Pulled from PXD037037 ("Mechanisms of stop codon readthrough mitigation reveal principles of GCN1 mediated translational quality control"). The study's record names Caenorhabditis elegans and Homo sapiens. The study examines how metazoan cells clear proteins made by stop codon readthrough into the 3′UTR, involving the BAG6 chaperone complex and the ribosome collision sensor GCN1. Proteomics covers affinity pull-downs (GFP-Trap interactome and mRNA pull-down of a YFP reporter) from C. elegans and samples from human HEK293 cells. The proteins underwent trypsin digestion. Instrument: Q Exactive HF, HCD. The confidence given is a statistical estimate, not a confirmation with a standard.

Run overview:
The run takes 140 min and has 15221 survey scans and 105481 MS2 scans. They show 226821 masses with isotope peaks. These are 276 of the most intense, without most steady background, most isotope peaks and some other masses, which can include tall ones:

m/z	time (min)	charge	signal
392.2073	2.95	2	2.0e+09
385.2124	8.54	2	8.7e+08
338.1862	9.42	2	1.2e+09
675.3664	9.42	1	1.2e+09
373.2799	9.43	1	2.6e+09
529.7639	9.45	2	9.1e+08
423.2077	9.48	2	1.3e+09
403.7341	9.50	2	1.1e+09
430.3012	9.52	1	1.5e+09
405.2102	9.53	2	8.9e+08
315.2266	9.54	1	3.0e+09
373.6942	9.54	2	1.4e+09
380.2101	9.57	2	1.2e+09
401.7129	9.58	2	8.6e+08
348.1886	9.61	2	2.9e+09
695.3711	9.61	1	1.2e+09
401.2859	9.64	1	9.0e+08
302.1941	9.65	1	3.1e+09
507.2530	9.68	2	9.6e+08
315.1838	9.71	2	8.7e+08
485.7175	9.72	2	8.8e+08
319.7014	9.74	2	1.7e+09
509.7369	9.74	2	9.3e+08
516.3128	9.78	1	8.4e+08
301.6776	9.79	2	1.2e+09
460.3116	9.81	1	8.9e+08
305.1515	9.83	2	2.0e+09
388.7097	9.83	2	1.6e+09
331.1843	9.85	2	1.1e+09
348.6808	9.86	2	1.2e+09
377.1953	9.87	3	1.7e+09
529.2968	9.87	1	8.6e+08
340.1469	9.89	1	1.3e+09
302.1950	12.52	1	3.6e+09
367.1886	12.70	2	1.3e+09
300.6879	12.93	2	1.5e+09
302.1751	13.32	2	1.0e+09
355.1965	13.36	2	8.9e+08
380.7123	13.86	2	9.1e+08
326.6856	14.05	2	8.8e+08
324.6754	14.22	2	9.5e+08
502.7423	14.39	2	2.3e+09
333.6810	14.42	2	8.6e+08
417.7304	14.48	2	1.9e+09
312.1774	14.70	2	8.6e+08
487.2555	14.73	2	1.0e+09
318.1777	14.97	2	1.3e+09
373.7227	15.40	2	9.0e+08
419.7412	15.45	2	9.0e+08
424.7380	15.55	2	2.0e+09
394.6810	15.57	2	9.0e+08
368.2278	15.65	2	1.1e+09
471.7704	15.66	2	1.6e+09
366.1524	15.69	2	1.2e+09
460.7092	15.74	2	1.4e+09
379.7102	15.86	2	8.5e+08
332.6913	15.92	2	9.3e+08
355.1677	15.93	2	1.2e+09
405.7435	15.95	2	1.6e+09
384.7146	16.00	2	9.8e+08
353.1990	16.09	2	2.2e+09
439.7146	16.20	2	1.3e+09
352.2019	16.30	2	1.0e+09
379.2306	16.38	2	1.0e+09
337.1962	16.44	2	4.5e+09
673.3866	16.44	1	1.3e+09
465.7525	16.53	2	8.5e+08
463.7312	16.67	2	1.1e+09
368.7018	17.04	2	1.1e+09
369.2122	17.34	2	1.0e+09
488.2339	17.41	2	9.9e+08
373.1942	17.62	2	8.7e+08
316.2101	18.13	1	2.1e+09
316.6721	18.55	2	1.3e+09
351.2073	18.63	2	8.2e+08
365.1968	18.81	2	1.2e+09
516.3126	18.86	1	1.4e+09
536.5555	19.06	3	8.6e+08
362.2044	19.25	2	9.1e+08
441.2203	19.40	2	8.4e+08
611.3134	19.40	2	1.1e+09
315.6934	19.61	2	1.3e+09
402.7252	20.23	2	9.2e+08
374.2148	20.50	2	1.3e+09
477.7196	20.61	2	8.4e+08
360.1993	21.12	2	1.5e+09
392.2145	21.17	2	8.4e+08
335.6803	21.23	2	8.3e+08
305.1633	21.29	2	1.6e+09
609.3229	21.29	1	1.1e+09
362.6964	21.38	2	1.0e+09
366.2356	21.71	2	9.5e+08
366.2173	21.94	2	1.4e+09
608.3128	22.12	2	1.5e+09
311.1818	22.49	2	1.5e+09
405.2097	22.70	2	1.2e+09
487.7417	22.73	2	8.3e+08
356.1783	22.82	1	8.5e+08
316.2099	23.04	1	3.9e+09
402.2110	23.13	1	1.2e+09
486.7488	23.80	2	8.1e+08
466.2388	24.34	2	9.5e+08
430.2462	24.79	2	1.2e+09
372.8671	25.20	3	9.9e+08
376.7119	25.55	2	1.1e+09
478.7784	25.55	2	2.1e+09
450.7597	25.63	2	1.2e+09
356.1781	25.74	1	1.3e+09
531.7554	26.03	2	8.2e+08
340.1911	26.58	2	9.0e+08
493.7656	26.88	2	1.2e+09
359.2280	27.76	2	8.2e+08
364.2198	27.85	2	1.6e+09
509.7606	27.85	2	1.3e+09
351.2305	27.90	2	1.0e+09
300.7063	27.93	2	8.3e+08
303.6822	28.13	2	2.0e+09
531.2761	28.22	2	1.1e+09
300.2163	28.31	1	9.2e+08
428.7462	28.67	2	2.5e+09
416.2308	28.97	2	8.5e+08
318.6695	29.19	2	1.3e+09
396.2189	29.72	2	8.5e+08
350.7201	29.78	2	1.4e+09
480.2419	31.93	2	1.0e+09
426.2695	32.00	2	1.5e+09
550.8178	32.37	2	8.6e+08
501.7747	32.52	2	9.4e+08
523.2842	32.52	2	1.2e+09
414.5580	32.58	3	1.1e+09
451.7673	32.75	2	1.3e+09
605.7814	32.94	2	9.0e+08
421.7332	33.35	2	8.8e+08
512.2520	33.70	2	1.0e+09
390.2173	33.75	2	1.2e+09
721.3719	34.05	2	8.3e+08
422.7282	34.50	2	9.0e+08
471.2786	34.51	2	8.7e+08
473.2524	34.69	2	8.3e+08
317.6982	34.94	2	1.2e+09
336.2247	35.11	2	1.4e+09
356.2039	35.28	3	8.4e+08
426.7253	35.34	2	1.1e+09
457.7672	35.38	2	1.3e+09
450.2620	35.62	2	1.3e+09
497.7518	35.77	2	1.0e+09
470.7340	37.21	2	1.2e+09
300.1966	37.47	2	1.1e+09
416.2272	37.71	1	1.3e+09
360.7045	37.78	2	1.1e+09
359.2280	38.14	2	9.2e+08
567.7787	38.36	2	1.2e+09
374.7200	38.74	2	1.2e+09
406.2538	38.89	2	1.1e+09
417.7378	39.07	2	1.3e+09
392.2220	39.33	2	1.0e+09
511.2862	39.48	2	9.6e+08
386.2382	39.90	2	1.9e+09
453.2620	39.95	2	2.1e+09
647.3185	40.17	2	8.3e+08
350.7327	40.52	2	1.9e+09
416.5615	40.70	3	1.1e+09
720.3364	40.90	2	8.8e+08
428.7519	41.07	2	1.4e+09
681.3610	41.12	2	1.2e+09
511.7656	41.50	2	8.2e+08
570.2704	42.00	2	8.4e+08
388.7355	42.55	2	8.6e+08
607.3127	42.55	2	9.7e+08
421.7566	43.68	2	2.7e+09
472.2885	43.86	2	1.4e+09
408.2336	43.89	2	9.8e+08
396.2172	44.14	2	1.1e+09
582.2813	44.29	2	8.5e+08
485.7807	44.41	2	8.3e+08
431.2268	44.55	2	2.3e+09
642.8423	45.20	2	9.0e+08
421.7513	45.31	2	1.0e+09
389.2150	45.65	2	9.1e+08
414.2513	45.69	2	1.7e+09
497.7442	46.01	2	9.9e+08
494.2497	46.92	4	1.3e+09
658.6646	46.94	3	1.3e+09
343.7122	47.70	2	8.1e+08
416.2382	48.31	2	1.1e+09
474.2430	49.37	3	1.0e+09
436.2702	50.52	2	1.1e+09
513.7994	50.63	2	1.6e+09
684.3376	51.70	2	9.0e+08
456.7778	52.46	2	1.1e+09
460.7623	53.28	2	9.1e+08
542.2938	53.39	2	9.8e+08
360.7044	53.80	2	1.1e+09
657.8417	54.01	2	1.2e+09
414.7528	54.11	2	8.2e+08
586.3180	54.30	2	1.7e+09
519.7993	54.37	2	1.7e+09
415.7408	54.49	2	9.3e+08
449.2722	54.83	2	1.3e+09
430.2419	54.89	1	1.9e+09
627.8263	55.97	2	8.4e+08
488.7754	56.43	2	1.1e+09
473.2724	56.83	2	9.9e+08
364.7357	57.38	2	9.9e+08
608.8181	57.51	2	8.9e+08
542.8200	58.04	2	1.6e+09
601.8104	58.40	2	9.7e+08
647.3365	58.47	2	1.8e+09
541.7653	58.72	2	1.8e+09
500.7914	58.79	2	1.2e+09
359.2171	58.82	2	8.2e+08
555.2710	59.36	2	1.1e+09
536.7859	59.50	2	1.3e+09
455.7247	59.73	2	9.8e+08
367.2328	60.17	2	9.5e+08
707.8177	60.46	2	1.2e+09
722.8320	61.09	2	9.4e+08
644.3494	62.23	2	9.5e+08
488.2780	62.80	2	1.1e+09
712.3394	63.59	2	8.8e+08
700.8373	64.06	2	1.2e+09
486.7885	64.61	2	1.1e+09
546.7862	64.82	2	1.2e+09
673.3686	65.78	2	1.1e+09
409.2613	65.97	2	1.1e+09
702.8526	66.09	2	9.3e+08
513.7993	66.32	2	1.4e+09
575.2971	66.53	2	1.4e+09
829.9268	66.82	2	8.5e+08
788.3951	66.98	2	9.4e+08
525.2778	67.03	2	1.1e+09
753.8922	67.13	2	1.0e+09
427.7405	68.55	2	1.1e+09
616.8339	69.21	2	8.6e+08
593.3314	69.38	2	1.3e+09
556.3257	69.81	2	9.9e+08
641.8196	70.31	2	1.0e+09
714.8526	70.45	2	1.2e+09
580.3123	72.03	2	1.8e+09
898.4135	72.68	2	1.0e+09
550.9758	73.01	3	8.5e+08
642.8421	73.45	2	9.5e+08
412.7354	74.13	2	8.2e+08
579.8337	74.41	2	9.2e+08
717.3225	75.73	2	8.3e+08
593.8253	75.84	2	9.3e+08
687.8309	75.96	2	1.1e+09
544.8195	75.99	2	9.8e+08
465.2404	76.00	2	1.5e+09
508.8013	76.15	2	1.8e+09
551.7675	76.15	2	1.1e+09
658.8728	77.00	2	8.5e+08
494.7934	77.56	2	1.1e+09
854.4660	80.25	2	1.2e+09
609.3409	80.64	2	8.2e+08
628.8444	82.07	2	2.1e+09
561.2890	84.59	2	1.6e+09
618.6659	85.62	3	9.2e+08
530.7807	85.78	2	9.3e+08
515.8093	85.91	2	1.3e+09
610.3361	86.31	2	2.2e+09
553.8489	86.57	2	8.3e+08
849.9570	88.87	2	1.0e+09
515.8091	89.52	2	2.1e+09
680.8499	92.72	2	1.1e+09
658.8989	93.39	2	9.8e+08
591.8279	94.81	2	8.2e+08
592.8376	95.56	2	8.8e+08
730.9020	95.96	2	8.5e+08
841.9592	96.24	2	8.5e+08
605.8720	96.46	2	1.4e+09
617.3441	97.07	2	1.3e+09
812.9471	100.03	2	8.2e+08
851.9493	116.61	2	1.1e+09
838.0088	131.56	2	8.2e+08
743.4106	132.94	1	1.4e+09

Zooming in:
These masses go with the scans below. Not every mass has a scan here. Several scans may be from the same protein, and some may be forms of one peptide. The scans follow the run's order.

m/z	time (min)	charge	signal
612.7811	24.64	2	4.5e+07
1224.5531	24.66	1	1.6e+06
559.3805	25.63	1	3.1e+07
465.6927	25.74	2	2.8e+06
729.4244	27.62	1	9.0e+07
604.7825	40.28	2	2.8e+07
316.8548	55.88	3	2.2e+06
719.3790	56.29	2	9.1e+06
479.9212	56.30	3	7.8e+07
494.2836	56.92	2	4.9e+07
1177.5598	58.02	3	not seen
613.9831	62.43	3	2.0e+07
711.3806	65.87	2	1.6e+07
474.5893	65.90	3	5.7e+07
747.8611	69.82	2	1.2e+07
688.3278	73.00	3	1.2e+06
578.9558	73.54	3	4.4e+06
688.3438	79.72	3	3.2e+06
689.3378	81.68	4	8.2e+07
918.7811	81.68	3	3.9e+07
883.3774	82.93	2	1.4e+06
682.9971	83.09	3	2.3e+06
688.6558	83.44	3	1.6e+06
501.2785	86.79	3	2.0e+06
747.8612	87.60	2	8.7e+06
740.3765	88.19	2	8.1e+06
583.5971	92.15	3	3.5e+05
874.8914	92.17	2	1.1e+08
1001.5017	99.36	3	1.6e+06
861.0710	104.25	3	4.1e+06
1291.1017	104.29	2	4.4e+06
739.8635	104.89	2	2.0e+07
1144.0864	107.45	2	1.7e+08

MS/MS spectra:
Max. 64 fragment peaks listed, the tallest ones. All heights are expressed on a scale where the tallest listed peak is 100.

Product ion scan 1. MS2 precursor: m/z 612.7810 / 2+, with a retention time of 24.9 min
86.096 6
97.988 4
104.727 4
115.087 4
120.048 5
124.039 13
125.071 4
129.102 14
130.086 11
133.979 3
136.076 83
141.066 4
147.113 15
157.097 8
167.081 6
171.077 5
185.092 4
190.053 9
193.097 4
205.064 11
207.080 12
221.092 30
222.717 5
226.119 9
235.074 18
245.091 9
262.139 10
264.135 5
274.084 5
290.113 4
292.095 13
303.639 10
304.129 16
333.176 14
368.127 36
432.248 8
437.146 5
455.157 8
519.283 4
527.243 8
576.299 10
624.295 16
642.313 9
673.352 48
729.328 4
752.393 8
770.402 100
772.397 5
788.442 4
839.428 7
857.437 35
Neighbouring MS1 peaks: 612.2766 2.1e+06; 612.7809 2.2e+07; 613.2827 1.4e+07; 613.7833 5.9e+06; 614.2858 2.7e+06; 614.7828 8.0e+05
Likeliest peptide: YGM(+15.99)SPPGSVADK [very high]
Source protein: Large ribosomal subunit protein uL24m (MRPL24, Q96A35, Homo sapiens)
Peak annotations: 129.10 y1-H2O+, 130.09 y1-NH3+, 136.08 imm Y, 147.11 y1+, 157.10 int(SP-CO), 167.08 int(SP-H2O), 185.09 int(SP), 193.10 a2+, 205.06 int(GM(+15.99)), 207.08 int(M(+15.99)S-CO), 221.09 b2+, 235.07 int(M(+15.99)S), 262.14 y2+, 274.08 int(GM(+15.99)S-H2O), 292.10 int(GM(+15.99)S), 304.13 b3-CH4SO+, 333.18 y3+, 368.13 b3+, 432.25 y4+, 437.15 b4-H2O+, 455.16 b4+, 519.28 y5+, 527.24 int(PGSVAD), 576.30 y6+, 673.35 y7+, 752.39 y8-H2O+, 770.40 y8+, 839.43 y9-H2O+, 857.44 y9+

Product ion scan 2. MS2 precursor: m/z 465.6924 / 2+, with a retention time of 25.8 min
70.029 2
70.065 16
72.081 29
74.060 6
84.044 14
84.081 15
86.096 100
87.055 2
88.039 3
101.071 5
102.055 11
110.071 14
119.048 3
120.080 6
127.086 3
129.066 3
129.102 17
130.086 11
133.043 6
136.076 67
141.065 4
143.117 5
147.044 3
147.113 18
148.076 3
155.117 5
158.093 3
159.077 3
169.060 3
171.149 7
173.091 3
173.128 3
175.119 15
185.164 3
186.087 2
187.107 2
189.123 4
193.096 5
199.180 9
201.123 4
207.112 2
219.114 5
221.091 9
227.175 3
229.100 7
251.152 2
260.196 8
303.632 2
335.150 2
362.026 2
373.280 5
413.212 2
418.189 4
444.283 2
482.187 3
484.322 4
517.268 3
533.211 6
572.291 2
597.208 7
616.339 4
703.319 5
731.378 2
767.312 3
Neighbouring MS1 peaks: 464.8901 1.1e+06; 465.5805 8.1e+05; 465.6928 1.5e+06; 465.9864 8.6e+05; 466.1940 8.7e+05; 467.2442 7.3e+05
Likeliest peptide: YGLN(+0.98)M(+15.99)C(+57.02)R [high]
Source protein: Small ribosomal subunit protein uS14 (RPS29, P62273, Homo sapiens)
Peak annotations: 86.10 imm L/I, 133.04 imm C(cam), 136.08 imm Y, 158.09 y1-NH3+, 175.12 y1+, 193.10 a2+, 221.09 b2+, 335.15 y2+, 418.19 y3-CH4SO+, 482.19 y3+, 533.21 y4-CH4SO+, 597.21 y4+, 703.32 y6-CH4SO+, 767.31 y6+

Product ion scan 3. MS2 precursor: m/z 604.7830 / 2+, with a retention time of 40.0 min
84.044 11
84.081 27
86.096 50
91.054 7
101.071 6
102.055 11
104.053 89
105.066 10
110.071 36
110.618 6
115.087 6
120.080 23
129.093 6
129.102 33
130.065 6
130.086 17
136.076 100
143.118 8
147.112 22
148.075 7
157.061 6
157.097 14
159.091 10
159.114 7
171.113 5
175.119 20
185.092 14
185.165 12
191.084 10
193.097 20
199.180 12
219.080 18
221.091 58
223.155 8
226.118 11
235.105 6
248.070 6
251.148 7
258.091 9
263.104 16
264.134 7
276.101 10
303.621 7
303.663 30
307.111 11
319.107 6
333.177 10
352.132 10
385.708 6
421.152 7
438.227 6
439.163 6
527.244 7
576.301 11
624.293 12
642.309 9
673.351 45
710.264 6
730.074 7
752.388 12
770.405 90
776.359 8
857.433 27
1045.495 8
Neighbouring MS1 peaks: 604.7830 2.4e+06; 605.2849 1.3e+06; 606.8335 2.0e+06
Against scan 1, this peptide measures about 16.00 Da lighter. The peaks in common include scan 1's b2+, y1+, y3+, y6+, y7+, y8+ and y9+. Moved by the same mass: scan 1's b3+ to 352.13, b4+ to 439.16.
Likeliest peptide: YGMSPPGSVADK [very high]
Source protein: Large ribosomal subunit protein uL24m (MRPL24, Q96A35, Homo sapiens)
Peak annotations: 84.08 imm K-NH3, 104.05 imm M, 129.10 y1-H2O+, 130.09 y1-NH3+, 136.08 imm Y, 143.12 int(VA-CO), 147.11 y1+, 157.10 int(SP-CO), 171.11 int(VA), 185.09 int(SP), 191.08 int(MS-CO), 193.10 a2+, 219.08 int(MS), 221.09 b2+, 258.09 int(GMS-H2O), 276.10 int(GMS), 333.18 y3+, 352.13 b3+, 385.71 y8++, 421.15 b4-H2O+, 439.16 b4+, 527.24 int(PGSVAD), 576.30 y6+, 673.35 y7+, 752.39 y8-H2O+, 770.41 y8+, 857.43 y9+, 1045.50 y11+

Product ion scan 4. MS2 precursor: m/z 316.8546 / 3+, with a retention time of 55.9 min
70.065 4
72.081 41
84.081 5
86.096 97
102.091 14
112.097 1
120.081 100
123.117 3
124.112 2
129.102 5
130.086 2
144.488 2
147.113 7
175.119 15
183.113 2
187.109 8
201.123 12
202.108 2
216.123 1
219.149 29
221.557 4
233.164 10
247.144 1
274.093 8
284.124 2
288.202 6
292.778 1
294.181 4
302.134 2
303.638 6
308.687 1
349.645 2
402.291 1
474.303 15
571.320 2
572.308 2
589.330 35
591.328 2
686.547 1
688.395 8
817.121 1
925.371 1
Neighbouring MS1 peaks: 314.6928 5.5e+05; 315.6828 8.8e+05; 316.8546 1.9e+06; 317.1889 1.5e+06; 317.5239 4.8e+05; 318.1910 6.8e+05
Likeliest peptide: LFVDK(+58.01)IR [moderate]
Source protein: ATP synthase peripheral stalk subunit F6, mitochondrial (ATP5PF, P18859, Homo sapiens), if the peptide is right
Peak annotations: 72.08 imm V, 86.10 imm L/I, 120.08 imm F, 175.12 y1+, 219.15 int(FV-CO), 233.16 a2+, 247.14 int(FV), 288.20 y2+, 302.13 int(DK(+58.01)), 474.30 y3+, 571.32 y4-H2O+, 572.31 y4-NH3+, 589.33 y4+, 688.40 y5+

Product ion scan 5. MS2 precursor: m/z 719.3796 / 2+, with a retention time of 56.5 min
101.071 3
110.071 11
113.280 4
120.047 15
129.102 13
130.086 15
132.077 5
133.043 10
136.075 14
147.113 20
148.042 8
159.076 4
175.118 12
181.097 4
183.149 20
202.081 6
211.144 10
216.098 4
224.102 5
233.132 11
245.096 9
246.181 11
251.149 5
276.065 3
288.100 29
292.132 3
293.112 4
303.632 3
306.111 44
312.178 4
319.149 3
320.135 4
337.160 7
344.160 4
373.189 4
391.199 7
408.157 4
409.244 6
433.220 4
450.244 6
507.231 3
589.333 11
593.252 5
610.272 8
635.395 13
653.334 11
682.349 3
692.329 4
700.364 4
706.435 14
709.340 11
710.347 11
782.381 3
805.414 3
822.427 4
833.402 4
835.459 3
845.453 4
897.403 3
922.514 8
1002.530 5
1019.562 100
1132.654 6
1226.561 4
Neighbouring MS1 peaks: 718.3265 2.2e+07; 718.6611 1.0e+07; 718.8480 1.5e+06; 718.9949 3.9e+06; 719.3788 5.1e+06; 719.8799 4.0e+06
Likeliest peptide: GTM(+15.99)IPSEAPLLHR [very high]
Source protein: Large ribosomal subunit protein uL24m (MRPL24, Q96A35, Homo sapiens)
Peak annotations: 110.07 imm H, 159.08 b2+, 175.12 y1+, 183.15 int(IP-CO), 211.14 int(IP), 251.15 int(LH), 288.10 b3-H2O+, 306.11 b3+, 312.18 y2+, 635.40 y5+, 682.35 y12-NH3++, 706.44 y6+, 922.51 y8+, 1002.53 y9-NH3+, 1019.56 y9+, 1132.65 y10+

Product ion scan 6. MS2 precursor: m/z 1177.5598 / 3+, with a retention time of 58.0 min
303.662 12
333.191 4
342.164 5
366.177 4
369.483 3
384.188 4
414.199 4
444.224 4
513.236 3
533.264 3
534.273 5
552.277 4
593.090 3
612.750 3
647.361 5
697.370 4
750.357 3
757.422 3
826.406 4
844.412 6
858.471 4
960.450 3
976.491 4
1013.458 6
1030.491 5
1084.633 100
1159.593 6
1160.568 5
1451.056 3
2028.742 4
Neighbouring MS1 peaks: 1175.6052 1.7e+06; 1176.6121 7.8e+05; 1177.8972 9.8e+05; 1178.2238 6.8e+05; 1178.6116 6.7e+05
Likeliest peptide: none found

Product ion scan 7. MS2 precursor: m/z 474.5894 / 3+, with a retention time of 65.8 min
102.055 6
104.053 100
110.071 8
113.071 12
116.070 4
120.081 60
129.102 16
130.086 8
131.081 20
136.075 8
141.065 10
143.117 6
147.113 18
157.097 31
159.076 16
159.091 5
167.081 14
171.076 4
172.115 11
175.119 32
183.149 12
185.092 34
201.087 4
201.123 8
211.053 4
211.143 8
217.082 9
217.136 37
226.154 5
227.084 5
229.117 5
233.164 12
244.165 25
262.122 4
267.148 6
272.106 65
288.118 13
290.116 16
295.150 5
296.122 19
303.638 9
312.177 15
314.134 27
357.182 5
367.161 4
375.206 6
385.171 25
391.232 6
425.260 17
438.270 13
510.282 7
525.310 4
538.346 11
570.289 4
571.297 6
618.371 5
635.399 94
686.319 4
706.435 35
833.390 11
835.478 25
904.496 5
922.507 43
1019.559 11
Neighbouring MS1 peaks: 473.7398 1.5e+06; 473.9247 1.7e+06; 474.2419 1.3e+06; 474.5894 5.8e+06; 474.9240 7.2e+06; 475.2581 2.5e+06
Against scan 5, the neutral mass is about 16.00 Da lighter. The peaks in common include that scan's b2+, y1+, y2+, y5+, y6+, y8+ and y9+. Moved by the same mass: scan 5's b3+ to 290.12.
Likeliest peptide: GTMIPSEAPLLHR [very high]
Source protein: Large ribosomal subunit protein uL24m (MRPL24, Q96A35, Homo sapiens)
Peak annotations: 102.06 imm E, 104.05 imm M, 110.07 imm H, 131.08 a2+, 141.07 b2-H2O+, 157.10 int(PS-CO), 159.08 b2+, 167.08 int(PS-H2O), 175.12 y1+, 183.15 int(IP-CO), 185.09 int(PS), 201.09 int(EA), 211.14 int(IP), 217.08 int(SE), 262.12 a3+, 272.11 b3-H2O+, 288.12 int(SEA), 290.12 b3+, 295.15 y2-NH3+, 296.12 int(PSE-H2O), 312.18 y2+, 314.13 int(PSE), 385.17 int(PSEA), 425.26 y3+, 510.28 y9++, 538.35 y4+, 618.37 y5-NH3+, 635.40 y5+, 706.44 y6+, 835.48 y7+, 904.50 y8-H2O+, 922.51 y8+, 1019.56 y9+

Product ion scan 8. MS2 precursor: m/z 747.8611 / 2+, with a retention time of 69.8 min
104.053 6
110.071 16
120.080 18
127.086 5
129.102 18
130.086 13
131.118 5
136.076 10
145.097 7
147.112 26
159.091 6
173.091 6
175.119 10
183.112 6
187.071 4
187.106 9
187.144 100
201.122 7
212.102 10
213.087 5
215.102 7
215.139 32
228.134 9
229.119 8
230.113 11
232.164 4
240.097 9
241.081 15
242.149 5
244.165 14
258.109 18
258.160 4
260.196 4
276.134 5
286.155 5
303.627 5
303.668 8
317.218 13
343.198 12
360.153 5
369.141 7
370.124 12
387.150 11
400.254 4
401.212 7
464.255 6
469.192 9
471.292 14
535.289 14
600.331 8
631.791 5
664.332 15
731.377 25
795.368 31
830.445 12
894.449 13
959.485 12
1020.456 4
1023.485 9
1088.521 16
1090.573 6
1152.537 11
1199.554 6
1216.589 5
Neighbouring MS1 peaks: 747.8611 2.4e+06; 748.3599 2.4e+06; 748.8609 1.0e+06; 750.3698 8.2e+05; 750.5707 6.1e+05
Likeliest peptide: TLQEEVMEAM(+15.99)GIK [very high]
Source protein: Large ribosomal subunit protein uL24m (MRPL24, Q96A35, Homo sapiens)
Peak annotations: 104.05 imm M, 129.10 y1-H2O+, 130.09 y1-NH3+, 147.11 y1+, 187.14 a2+, 201.12 int(EV-CO), 215.14 b2+, 229.12 int(EV), 230.11 int(QE-CO), 240.10 int(QE-H2O), 242.15 int(LQ), 258.11 int(QE), 260.20 y2+, 317.22 y3+, 343.20 b3+, 369.14 int(QEE-H2O), 387.15 int(QEE), 400.25 y4-CH4SO+, 464.26 y4+, 471.29 y5-CH4SO+, 535.29 y5+, 600.33 y6-CH4SO+, 631.79 y11-H2O++, 664.33 y6+, 731.38 y7-CH4SO+, 795.37 y7+, 830.45 y8-CH4SO+, 894.45 y8+, 959.49 y9-CH4SO+, 1023.49 y9+, 1088.52 y10-CH4SO+, 1152.54 y10+, 1216.59 y11-CH4SO+

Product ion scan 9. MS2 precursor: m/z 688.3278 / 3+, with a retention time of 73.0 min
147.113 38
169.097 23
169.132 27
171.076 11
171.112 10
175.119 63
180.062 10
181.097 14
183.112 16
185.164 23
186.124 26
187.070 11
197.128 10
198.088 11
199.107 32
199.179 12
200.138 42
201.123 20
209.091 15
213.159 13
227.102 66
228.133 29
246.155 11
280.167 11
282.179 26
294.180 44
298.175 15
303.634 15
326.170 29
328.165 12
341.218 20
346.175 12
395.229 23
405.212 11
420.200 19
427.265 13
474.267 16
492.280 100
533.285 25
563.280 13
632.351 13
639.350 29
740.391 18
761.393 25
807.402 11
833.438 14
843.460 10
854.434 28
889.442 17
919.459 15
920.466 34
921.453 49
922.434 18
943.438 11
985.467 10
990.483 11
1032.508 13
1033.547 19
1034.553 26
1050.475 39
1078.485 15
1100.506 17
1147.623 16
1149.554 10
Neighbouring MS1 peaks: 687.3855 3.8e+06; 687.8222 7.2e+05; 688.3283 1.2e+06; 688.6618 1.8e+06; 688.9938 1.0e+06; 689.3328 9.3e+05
Likeliest peptide: (+57.02)-LKQM(+15.99)FGNADMNTFPTFK [low] / LK(+57.02)QM(+15.99)FGNADMNTFPTFK [very low]
The doubt is over which residue is modified.
Source protein: ATP synthase peripheral stalk subunit F6, mitochondrial (ATP5PF, P18859, Homo sapiens)
Peak annotations (top candidate): 147.11 y1+, 171.11 b1+, 282.18 b2-NH3+, 294.18 y2+, 328.17 int(TFP-H2O), 346.18 int(TFP), 395.23 y3+, 427.27 b3+, 474.27 y4-H2O+, 492.28 y4+, 639.35 y5+, 740.39 y6+, 854.43 y7+, 985.47 y8+, 1078.49 b9+, 1100.51 y9+

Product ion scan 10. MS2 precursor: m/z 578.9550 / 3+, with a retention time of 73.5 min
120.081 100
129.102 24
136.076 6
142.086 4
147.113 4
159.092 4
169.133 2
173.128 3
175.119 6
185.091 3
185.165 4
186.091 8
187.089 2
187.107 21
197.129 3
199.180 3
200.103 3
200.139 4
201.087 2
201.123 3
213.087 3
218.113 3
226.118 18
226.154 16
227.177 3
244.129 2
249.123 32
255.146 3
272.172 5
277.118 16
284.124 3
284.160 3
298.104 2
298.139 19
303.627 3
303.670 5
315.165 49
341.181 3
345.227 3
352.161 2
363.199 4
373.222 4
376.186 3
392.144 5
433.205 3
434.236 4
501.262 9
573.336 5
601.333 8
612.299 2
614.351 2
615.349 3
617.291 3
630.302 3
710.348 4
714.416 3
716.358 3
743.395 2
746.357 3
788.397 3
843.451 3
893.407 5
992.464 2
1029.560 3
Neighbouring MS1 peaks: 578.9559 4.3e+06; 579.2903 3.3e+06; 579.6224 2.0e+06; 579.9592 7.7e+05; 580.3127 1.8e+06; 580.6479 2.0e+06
Likeliest peptide: FEDPKFEVIEK(+58.01)PQA [moderate]
Source protein: ATP synthase peripheral stalk subunit F6, mitochondrial (ATP5PF, P18859, Homo sapiens), if the peptide is right
Peak annotations: 120.08 imm F, 185.09 int(DP-CO), 200.10 y2-H2O+, 201.09 y2-NH3+, 213.09 int(DP), 218.11 y2+, 226.12 int(PQ), 226.15 int(PK), 249.12 a2+, 277.12 b2+, 284.16 int(K(+58.01)P), 298.14 y3-NH3+, 315.17 y3+, 341.18 int(DPK), 363.20 y6-H2O++, 373.22 int(PKF), 376.19 int(FEV), 392.14 b3+, 501.26 y4+, 601.33 int(PKFEV), 612.30 y5-H2O+, 617.29 b5+, 630.30 y5+, 714.42 int(PKFEVI), 743.40 y6+, 746.36 b6-H2O+, 893.41 b7+, 992.46 b8+

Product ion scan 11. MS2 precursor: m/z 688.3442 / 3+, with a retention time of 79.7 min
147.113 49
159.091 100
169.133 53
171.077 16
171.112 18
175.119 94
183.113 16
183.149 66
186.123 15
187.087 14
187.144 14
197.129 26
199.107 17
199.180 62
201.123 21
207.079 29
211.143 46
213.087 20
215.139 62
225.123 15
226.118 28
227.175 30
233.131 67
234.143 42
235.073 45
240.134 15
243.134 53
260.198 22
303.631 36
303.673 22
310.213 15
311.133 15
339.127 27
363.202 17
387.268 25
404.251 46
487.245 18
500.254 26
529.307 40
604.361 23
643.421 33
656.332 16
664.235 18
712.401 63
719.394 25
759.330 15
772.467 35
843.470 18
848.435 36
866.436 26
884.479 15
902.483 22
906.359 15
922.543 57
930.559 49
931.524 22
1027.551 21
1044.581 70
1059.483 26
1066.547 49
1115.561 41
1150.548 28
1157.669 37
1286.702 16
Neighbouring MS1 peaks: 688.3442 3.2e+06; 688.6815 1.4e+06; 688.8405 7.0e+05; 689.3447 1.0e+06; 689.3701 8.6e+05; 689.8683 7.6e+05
Likeliest peptide: M(+15.99)SGGWELELNGTEAK(+57.02)LVR [moderate]
Source protein: Complement component 1 Q subcomponent-binding protein, mitochondrial (C1QBP, Q07021, Homo sapiens), if the peptide is right
Peak annotations: 159.09 imm W, 171.08 b2-CH4SO+, 175.12 y1+, 207.08 a2+, 235.07 b2+, 387.27 y3+, 643.42 y5+, 664.24 b6+, 772.47 y6+, 906.36 b8+, 1027.55 y9-NH3+, 1044.58 y9+, 1157.67 y10+, 1286.70 y11+

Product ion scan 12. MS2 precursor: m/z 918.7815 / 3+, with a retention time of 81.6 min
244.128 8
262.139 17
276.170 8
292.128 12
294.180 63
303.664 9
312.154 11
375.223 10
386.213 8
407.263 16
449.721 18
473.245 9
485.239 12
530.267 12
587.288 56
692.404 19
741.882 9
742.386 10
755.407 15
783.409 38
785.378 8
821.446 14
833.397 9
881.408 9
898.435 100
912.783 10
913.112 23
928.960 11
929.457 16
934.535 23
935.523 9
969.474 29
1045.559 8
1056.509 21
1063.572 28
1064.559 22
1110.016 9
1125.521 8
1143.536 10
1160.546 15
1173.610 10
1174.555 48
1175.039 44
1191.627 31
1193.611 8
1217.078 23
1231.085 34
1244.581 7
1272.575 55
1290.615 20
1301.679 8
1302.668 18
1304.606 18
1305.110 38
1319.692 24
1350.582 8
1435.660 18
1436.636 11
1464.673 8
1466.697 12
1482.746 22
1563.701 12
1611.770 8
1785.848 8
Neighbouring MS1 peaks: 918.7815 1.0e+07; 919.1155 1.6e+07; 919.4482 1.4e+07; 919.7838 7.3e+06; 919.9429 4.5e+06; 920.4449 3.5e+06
Likeliest peptide: RQTSGGPVDASSEYQQELERELFK [very high]
Source protein: ATP synthase peripheral stalk subunit F6, mitochondrial (ATP5PF, P18859, Homo sapiens)
Peak annotations: 276.17 y2-H2O+, 292.13 int(YQ), 294.18 y2+, 312.15 int(PVD), 386.21 b3+, 407.26 y3+, 449.72 b9++, 473.25 b4+, 485.24 b10++, 530.27 b5+, 587.29 b6+, 692.40 y5+, 741.88 y11++, 742.39 y11++ isotope, 783.41 b8+, 821.45 y6+, 881.41 b9-NH3+, 898.44 b9+, 912.78 prec-H2O+++, 913.11 prec-NH3+++, 928.96 y15++, 929.46 y15++ isotope, 934.54 y7+, 969.47 b10+, 1045.56 y8-H2O+, 1056.51 b11+, 1063.57 y8+, 1110.02 b20++, 1125.52 b12-H2O+, 1143.54 b12+, 1173.61 y9-H2O+, 1191.63 y9+, 1231.09 b22++, 1244.58 a13+, 1272.58 b13+, 1290.62 y23-H2O++, 1301.68 y10-H2O+, 1302.67 y10-NH3+, 1304.61 b23++, 1305.11 b23++ isotope, 1319.69 y10+, 1482.75 y11+, 1563.70 b15+, 1785.85 y14+
Likely also present: TAAQC(+57.02)LEHYEFLLDK (2+, m/z 919.44): 244.13 b3+, 262.14 y2+, 375.22 y3+, 1350.58 b11+, 1466.70 y11+

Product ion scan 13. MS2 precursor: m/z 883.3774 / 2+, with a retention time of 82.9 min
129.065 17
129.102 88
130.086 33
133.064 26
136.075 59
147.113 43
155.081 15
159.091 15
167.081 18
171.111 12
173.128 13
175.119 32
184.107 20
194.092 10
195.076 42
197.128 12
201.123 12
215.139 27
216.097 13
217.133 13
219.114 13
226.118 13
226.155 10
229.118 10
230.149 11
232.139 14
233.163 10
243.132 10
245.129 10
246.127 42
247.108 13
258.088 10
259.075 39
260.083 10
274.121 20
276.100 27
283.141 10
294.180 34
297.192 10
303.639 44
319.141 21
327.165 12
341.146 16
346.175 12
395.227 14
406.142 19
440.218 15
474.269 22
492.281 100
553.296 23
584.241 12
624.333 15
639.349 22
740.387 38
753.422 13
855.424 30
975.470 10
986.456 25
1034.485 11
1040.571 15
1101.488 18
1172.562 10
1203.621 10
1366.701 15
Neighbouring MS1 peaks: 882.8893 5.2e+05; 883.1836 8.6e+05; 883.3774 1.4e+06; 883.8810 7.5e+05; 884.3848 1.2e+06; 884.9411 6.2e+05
Likeliest peptide: QM(+15.99)FGNADMN(+0.98)TFPTFK [very high]
Source protein: ATP synthase peripheral stalk subunit F6, mitochondrial (ATP5PF, P18859, Homo sapiens)
Peak annotations: 129.10 y1-H2O+, 130.09 y1-NH3+, 147.11 y1+, 258.09 b2-H2O+, 259.08 b2-NH3+, 276.10 b2+, 294.18 y2+, 319.14 int(FGN), 346.18 int(TFP), 395.23 y3+, 406.14 b3-NH3+, 474.27 y4-H2O+, 492.28 y4+, 639.35 y5+, 855.42 y7+, 986.46 y8+, 1101.49 y9+

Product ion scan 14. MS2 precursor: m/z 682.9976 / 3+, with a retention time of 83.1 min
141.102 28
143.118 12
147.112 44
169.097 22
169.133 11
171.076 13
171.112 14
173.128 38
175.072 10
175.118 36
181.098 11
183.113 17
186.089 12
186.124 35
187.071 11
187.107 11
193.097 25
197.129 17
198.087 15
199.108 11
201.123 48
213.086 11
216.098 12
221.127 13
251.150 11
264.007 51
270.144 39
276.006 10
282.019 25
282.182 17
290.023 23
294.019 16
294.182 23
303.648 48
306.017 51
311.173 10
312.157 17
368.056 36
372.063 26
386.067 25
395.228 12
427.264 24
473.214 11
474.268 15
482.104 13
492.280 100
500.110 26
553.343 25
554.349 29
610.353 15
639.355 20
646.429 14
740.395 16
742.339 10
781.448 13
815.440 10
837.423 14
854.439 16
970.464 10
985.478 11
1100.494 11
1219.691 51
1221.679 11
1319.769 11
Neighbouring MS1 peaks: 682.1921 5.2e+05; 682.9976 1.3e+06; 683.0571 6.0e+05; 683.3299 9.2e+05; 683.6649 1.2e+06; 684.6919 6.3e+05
Relative to scan 13, this peptide measures about 281.23 Da heavier. The peaks in common include scan 13's y1+, y2+, y3+ and y4+.
Likeliest peptide: (+57.02)-LKQMFGNADMNTFPTFK [low] / LK(+57.02)QMFGNADMNTFPTFK [very low]
The doubt is over which residue is modified.
Source protein: ATP synthase peripheral stalk subunit F6, mitochondrial (ATP5PF, P18859, Homo sapiens)
Peak annotations (top candidate): 141.10 b2-H2O++, 143.12 a1+, 147.11 y1+, 171.11 b1+, 282.18 b2-NH3+, 294.18 y2+, 311.17 y5-H2O++, 395.23 y3+, 427.26 b3+, 474.27 y4-H2O+, 492.28 y4+, 740.40 y6+, 854.44 y7+, 985.48 y8+

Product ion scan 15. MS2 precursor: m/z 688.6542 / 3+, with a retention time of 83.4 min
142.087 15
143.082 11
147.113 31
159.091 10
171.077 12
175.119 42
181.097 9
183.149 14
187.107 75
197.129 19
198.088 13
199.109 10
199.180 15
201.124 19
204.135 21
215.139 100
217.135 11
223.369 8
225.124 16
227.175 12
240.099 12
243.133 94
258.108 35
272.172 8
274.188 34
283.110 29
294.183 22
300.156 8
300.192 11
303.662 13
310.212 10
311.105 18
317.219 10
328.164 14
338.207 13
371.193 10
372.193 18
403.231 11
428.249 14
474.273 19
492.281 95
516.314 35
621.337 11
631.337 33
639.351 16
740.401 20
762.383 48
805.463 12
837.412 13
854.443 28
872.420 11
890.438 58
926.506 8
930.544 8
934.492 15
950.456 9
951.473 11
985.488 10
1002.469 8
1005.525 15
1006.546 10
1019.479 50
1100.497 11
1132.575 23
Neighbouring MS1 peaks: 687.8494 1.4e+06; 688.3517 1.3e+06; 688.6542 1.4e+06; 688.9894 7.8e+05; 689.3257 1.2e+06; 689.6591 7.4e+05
Compared with scan 13, this peptide measures about 298.20 Da heavier. The peaks in common include that scan's y1+, y2+, y4+ and y5+.
Likeliest peptide: LK(+58.01)QM(+15.99)FGNADMNTFPTFK [moderate]
Source protein: ATP synthase peripheral stalk subunit F6, mitochondrial (ATP5PF, P18859, Homo sapiens), if the peptide is right
Peak annotations: 142.09 b2-NH3++, 147.11 y1+, 294.18 y2+, 300.19 b2+, 428.25 b3+, 474.27 y4-H2O+, 492.28 y4+, 621.34 y5-H2O+, 639.35 y5+, 740.40 y6+, 837.41 y7-NH3+, 854.44 y7+, 985.49 y8+, 1100.50 y9+

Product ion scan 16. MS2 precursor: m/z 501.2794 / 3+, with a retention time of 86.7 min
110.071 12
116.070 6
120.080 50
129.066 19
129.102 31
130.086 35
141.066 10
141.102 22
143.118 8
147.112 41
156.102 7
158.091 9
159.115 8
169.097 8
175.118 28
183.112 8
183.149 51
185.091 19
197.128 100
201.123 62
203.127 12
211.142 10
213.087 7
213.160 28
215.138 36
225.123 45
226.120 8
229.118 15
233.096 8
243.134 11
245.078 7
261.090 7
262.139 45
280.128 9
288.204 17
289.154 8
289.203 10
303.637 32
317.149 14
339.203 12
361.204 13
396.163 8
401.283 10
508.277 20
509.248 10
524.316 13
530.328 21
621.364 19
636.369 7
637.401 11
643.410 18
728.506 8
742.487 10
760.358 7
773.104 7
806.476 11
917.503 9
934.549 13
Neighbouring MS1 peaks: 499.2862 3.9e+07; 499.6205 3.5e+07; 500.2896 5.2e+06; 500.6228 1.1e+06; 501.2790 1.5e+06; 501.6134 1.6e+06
Likeliest peptide: ELDPIQK(+57.02)LFVDK [high]
Source protein: ATP synthase peripheral stalk subunit F6, mitochondrial (ATP5PF, P18859, Homo sapiens)
Peak annotations: 120.08 imm F, 129.10 y1-H2O+, 130.09 y1-NH3+, 147.11 y1+, 215.14 a2+, 225.12 b2-H2O+, 243.13 b2+, 262.14 y2+, 339.20 int(PIQ), 361.20 y3+, 508.28 y4+, 524.32 y8++, 621.36 y5+, 637.40 int(PIQK(+57.02)L), 806.48 y6+, 917.50 y7-NH3+, 934.55 y7+

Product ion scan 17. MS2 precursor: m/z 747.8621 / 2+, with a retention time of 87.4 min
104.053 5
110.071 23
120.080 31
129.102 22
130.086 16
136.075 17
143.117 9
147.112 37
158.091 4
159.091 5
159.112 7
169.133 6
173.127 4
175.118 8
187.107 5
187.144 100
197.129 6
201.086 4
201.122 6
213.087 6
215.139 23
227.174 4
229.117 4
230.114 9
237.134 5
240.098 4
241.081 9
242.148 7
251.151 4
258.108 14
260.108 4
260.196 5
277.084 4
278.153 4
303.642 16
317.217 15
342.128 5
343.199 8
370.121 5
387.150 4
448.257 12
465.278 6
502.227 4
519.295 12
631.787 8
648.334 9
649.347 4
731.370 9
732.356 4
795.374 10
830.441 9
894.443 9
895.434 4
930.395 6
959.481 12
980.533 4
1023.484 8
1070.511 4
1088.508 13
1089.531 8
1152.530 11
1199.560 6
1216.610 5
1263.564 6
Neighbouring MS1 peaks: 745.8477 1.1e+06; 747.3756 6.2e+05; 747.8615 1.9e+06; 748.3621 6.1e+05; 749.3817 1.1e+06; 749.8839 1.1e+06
The same precursor as scan 8, but 18 min later. A modification may sit on another residue here, which would move the fragments between the two sites. Shared peaks include scan 8's b3+, y1+, y2+, y3+, y7+, y8+, y9+ and y10+.
Likeliest peptide: TLQEEVM(+15.99)EAMGIK [very high]
Source protein: Large ribosomal subunit protein uL24m (MRPL24, Q96A35, Homo sapiens)
Peak annotations: 104.05 imm M, 129.10 y1-H2O+, 130.09 y1-NH3+, 147.11 y1+, 187.14 a2+, 197.13 b2-H2O+, 201.09 int(EA), 201.12 int(EV-CO), 215.14 b2+, 229.12 int(EV), 230.11 int(QE-CO), 240.10 int(QE-H2O), 242.15 int(LQ), 258.11 int(QE), 260.11 int(AMG), 260.20 y2+, 277.08 int(M(+15.99)E), 317.22 y3+, 343.20 b3+, 387.15 int(QEE), 448.26 y4+, 519.30 y5+, 631.79 y11-H2O++, 648.33 y6+, 731.37 y7-CH4SO+, 795.37 y7+, 830.44 y8-CH4SO+, 894.44 y8+, 959.48 y9-CH4SO+, 1023.48 y9+, 1152.53 y10+, 1263.56 y11-NH3+

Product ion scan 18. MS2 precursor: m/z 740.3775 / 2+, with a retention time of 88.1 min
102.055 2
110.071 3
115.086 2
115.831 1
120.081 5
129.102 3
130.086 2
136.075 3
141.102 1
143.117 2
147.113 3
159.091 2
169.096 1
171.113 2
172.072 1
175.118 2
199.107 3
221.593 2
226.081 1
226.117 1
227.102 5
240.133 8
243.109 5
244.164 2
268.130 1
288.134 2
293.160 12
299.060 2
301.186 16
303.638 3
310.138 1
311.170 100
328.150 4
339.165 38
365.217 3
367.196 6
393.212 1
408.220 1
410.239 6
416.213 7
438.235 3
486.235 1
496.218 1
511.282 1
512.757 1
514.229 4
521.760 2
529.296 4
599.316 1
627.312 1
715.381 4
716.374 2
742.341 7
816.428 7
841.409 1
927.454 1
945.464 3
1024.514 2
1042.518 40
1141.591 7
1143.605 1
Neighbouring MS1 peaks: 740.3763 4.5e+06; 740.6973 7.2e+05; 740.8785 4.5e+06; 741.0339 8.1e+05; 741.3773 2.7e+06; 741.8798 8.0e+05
Likeliest peptide: AD(-18.01)GIVPETWIDGPK [high]
Source protein: Large ribosomal subunit protein uL24m (MRPL24, Q96A35, Homo sapiens)
Peak annotations: 102.06 imm E, 129.10 y1-H2O+, 130.09 y1-NH3+, 143.12 int(GI-CO), 147.11 y1+, 159.09 imm W, 171.11 int(GI), 199.11 int(PE-CO), 226.08 b3+, 227.10 int(PE), 244.16 y2+, 268.13 int(D(-18.01)GI), 288.13 int(TW), 301.19 y3+, 310.14 int(PET-H2O), 311.17 a4+, 328.15 int(PET), 339.17 b4+, 367.20 int(D(-18.01)GIV), 410.24 a5+, 416.21 y4+, 438.24 b5+, 511.28 y5-H2O+, 512.76 y9-H2O++, 514.23 int(PETW), 521.76 y9++, 529.30 y5+, 627.31 int(PETWI), 715.38 y6+, 742.34 int(PETWID), 816.43 y7+, 927.45 y8-H2O+, 945.46 y8+, 1024.51 y9-H2O+, 1042.52 y9+, 1141.59 y10+

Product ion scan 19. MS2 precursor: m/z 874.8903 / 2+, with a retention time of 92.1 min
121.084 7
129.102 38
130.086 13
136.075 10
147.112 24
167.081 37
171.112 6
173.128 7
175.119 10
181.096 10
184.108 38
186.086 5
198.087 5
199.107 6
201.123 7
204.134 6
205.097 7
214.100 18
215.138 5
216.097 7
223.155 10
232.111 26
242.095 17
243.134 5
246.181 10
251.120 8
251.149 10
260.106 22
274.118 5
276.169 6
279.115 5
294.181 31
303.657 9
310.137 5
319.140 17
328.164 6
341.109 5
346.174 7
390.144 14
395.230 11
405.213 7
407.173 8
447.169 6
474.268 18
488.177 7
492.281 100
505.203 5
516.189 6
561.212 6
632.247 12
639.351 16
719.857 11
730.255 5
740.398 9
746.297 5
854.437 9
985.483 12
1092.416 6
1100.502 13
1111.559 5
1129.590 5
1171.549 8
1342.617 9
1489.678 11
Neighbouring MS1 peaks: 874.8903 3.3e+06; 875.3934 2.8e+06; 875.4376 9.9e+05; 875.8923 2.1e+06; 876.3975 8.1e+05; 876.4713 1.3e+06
Against scan 13, this peptide measures about 16.97 Da lighter. The peaks in common include that scan's y1+, y2+, y3+, y4+ and y5+.
Likeliest peptide: QMFGNADMNTFPTFK [very high]
Source protein: ATP synthase peripheral stalk subunit F6, mitochondrial (ATP5PF, P18859, Homo sapiens)
Peak annotations: 129.10 y1-H2O+, 130.09 y1-NH3+, 147.11 y1+, 171.11 int(PT-CO), 181.10 int(PT-H2O), 186.09 int(NA), 198.09 int(NT-H2O), 199.11 int(PT), 205.10 int(FG), 216.10 int(NT), 232.11 a2+, 242.10 b2-H2O+, 251.12 int(MF-CO), 260.11 b2+, 276.17 y2-H2O+, 279.12 int(MF), 294.18 y2+, 319.14 int(FGN), 328.16 int(TFP-H2O), 346.17 int(TFP), 390.14 b3-NH3+, 395.23 y3+, 407.17 b3+, 447.17 b4-NH3+, 474.27 y4-H2O+, 492.28 y4+, 561.21 b5-NH3+, 632.25 b6-NH3+, 639.35 y5+, 740.40 y6+, 746.30 b7-H2O+, 854.44 y7+, 985.48 y8+, 1092.42 b10-H2O+, 1100.50 y9+, 1171.55 y10+, 1342.62 y12+, 1489.68 y13+

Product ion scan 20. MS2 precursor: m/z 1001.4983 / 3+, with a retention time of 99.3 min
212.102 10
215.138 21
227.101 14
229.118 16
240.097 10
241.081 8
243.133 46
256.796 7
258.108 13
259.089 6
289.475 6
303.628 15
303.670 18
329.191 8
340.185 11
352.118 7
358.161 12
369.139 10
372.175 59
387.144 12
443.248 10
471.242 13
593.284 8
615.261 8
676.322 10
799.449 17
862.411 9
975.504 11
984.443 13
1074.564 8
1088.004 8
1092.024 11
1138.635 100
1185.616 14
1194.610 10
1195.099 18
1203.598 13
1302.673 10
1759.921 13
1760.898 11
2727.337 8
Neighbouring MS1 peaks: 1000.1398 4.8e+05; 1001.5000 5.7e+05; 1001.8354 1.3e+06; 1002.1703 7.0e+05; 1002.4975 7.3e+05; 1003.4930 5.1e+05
Likeliest peptide: VEEQEPELTSTPNFVVEVIK(+58.01)NDDGKK [low]
Source protein: Complement component 1 Q subcomponent-binding protein, mitochondrial (C1QBP, Q07021, Homo sapiens), if the peptide is right
Peak annotations: 229.12 b2+, 340.19 int(PEL), 358.16 b3+, 615.26 b5+, 676.32 y6+, 862.41 y7+, 975.50 y8+, 1074.56 y9+, 1185.62 y10-H2O+, 1194.61 y21++, 1203.60 y10+, 1302.67 y11+, 1759.92 y15+

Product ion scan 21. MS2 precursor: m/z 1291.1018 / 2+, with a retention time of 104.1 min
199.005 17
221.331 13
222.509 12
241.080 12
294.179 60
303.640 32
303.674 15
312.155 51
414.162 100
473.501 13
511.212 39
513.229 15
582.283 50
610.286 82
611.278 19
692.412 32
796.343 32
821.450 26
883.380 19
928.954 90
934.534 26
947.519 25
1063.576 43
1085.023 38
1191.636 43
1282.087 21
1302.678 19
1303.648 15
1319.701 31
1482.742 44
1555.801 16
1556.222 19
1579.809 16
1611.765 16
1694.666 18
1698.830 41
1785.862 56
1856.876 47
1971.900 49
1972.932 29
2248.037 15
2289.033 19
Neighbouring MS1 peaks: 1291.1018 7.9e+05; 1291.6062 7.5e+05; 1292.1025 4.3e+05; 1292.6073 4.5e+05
Relative to scan 12, this peptide measures about 173.13 Da lighter. Recurring here: that scan's y6+, y7+, y8+, y9+, y10+, y11+, y14+ and y15++. Moved by the same mass: that scan's b6+ to 414.16 (b5+ here), b8+ to 610.29 (b7+ here), b10+ to 796.34 (b9+ here), b11+ to 883.38 (b10+ here).
Likeliest peptide: (-17.03)-QTSGGPVDASSEYQQELERELFK [very high]
Source protein: ATP synthase peripheral stalk subunit F6, mitochondrial (ATP5PF, P18859, Homo sapiens)
Peak annotations: 294.18 y2+, 312.16 int(PVD), 414.16 b5+, 511.21 b6+, 582.28 a7+, 610.29 b7+, 692.41 y5+, 796.34 b9+, 821.45 y6+, 883.38 b10+, 928.95 y15++, 934.53 y7+, 1063.58 y8+, 1191.64 y9+, 1282.09 prec-H2O++, 1302.68 y10-NH3+, 1319.70 y10+, 1482.74 y11+, 1698.83 y13+, 1785.86 y14+, 1856.88 y15+, 1971.90 y16+

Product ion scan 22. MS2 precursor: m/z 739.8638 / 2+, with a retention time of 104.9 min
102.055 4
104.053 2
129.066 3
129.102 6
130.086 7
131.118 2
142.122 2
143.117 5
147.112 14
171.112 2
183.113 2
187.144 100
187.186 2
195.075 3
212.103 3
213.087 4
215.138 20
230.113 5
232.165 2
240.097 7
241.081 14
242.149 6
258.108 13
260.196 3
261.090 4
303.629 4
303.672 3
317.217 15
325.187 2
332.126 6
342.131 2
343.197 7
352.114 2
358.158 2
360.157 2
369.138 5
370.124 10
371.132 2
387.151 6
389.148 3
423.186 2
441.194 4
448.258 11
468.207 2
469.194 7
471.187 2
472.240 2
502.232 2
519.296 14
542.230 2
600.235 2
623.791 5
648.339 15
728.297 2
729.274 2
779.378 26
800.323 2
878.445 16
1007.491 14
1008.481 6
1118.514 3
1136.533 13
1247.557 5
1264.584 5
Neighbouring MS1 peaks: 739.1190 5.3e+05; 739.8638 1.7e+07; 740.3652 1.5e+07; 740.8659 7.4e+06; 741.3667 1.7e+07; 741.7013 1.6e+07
Compared with scan 8, the neutral mass is about 15.99 Da lighter. Recurring here: that scan's b2+, b3+, y1+, y2+ and y3+. Moved by the same mass: scan 8's y4+ to 448.26, y5+ to 519.30, y6+ to 648.34, y7+ to 779.38, y8+ to 878.45.
Likeliest peptide: TLQEEVMEAMGIK [very high]
Source protein: Large ribosomal subunit protein uL24m (MRPL24, Q96A35, Homo sapiens)
Peak annotations: 102.06 imm E, 104.05 imm M, 129.10 y1-H2O+, 130.09 y1-NH3+, 143.12 int(GI-CO), 147.11 y1+, 171.11 int(GI), 187.14 a2+, 215.14 b2+, 230.11 int(QE-CO), 240.10 int(QE-H2O), 242.15 int(LQ), 258.11 int(QE), 260.20 y2+, 261.09 int(ME), 317.22 y3+, 325.19 b3-H2O+, 332.13 int(MEA), 343.20 b3+, 358.16 int(EEV), 360.16 int(EVM), 369.14 int(QEE-H2O), 387.15 int(QEE), 389.15 int(EAMG), 448.26 y4+, 472.24 b4+, 519.30 y5+, 623.79 y11-H2O++, 648.34 y6+, 779.38 y7+, 878.45 y8+, 1007.49 y9+, 1118.51 y10-H2O+, 1136.53 y10+, 1247.56 y11-NH3+, 1264.58 y11+

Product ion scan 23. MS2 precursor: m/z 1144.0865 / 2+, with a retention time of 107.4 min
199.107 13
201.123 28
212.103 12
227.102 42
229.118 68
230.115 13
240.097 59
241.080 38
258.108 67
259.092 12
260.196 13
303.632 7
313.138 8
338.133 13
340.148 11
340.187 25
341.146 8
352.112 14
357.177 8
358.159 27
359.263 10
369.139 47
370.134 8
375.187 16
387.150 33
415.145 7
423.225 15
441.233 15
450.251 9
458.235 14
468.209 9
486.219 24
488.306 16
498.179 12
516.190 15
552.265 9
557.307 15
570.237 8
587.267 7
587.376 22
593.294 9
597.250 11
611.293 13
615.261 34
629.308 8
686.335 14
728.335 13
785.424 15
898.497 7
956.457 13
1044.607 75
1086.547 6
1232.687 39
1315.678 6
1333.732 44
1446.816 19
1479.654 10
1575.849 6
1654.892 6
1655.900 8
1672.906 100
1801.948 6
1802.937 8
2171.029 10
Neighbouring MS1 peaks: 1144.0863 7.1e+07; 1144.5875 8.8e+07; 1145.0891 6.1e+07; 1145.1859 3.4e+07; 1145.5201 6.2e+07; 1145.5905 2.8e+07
Likeliest peptide: VEEQEPELTSTPNFVVEVIK [very high]
Source protein: Complement component 1 Q subcomponent-binding protein, mitochondrial (C1QBP, Q07021, Homo sapiens)
Peak annotations: 199.11 int(TP), 201.12 a2+, 212.10 int(PN), 227.10 int(EP), 229.12 b2+, 230.12 int(EQ-CO), 240.10 int(EQ-H2O), 241.08 int(EE-H2O), 258.11 int(EQ), 259.09 int(EE), 260.20 y2+, 340.15 b3-H2O+, 340.19 int(PEL), 358.16 b3+, 359.26 y3+, 369.14 int(EEQ-H2O), 387.15 int(EEQ), 441.23 int(PELT), 458.24 int(PNFV), 468.21 b4-H2O+, 486.22 b4+, 488.31 y4+, 516.19 int(EEQE), 557.31 int(PNFVV), 587.27 a5+, 587.38 y5+, 597.25 b5-H2O+, 615.26 b5+, 629.31 int(PELTST), 1044.61 y9+, 1232.69 y11+, 1333.73 y12+, 1446.82 y13+, 1575.85 y14+, 1654.89 y15-H2O+, 1655.90 y15-NH3+, 1672.91 y15+, 1801.95 y16+, 1802.94 y16+ isotope

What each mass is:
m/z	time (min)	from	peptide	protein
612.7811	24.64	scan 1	YGM(+15.99)SPPGSVADK	MRPL24
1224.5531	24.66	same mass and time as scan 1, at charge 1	YGM(+15.99)SPPGSVADK	MRPL24
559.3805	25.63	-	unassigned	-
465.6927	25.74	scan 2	YGLN(+0.98)M(+15.99)C(+57.02)R	RPS29
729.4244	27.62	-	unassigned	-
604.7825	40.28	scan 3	YGMSPPGSVADK	MRPL24
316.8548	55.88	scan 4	LFVDK(+58.01)IR (uncertain)	ATP5PF, if the peptide is right
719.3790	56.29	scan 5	GTM(+15.99)IPSEAPLLHR	MRPL24
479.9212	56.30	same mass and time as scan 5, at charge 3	GTM(+15.99)IPSEAPLLHR	MRPL24
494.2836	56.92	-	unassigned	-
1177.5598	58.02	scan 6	unassigned	-
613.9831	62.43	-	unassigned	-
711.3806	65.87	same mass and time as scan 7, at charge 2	GTMIPSEAPLLHR	MRPL24
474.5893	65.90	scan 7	GTMIPSEAPLLHR	MRPL24
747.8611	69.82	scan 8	TLQEEVMEAM(+15.99)GIK	MRPL24
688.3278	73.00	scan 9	(+57.02)-LKQM(+15.99)FGNADMNTFPTFK (site uncertain)	ATP5PF
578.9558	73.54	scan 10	FEDPKFEVIEK(+58.01)PQA (uncertain)	ATP5PF, if the peptide is right
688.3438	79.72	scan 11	M(+15.99)SGGWELELNGTEAK(+57.02)LVR (uncertain)	C1QBP, if the peptide is right
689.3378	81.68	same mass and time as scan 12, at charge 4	RQTSGGPVDASSEYQQELERELFK	ATP5PF
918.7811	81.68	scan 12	RQTSGGPVDASSEYQQELERELFK	ATP5PF
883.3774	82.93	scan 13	QM(+15.99)FGNADMN(+0.98)TFPTFK	ATP5PF
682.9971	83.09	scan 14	(+57.02)-LKQMFGNADMNTFPTFK (site uncertain)	ATP5PF
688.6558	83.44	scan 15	LK(+58.01)QM(+15.99)FGNADMNTFPTFK (uncertain)	ATP5PF, if the peptide is right
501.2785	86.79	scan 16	ELDPIQK(+57.02)LFVDK	ATP5PF
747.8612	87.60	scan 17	TLQEEVM(+15.99)EAMGIK	MRPL24
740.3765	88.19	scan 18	AD(-18.01)GIVPETWIDGPK	MRPL24
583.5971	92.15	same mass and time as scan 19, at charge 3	QMFGNADMNTFPTFK	ATP5PF
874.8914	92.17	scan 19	QMFGNADMNTFPTFK	ATP5PF
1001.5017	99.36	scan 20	VEEQEPELTSTPNFVVEVIK(+58.01)NDDGKK (only a guess)	C1QBP, if the peptide is right
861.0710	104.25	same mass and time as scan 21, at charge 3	(-17.03)-QTSGGPVDASSEYQQELERELFK	ATP5PF
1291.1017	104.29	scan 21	(-17.03)-QTSGGPVDASSEYQQELERELFK	ATP5PF
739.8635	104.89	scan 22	TLQEEVMEAMGIK	MRPL24
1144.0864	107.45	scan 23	VEEQEPELTSTPNFVVEVIK	C1QBP

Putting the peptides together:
- Scans 1, 3, 5, 7, 8, 17, 18 and 22: 4 peptides of Large ribosomal subunit protein uL24m (MRPL24, Q96A35, Homo sapiens). These scans cover residues 21-32, 106-118, 162-175 and 193-205 of its 216 residues.
- Scans 9, 12, 13, 14, 16, 19 and 21: 5 peptides of ATP synthase peripheral stalk subunit F6, mitochondrial (ATP5PF, P18859, Homo sapiens). These scans cover residues 35-46 and 54-94 of its 108 residues. Scans 4, 10 and 15 may belong here too.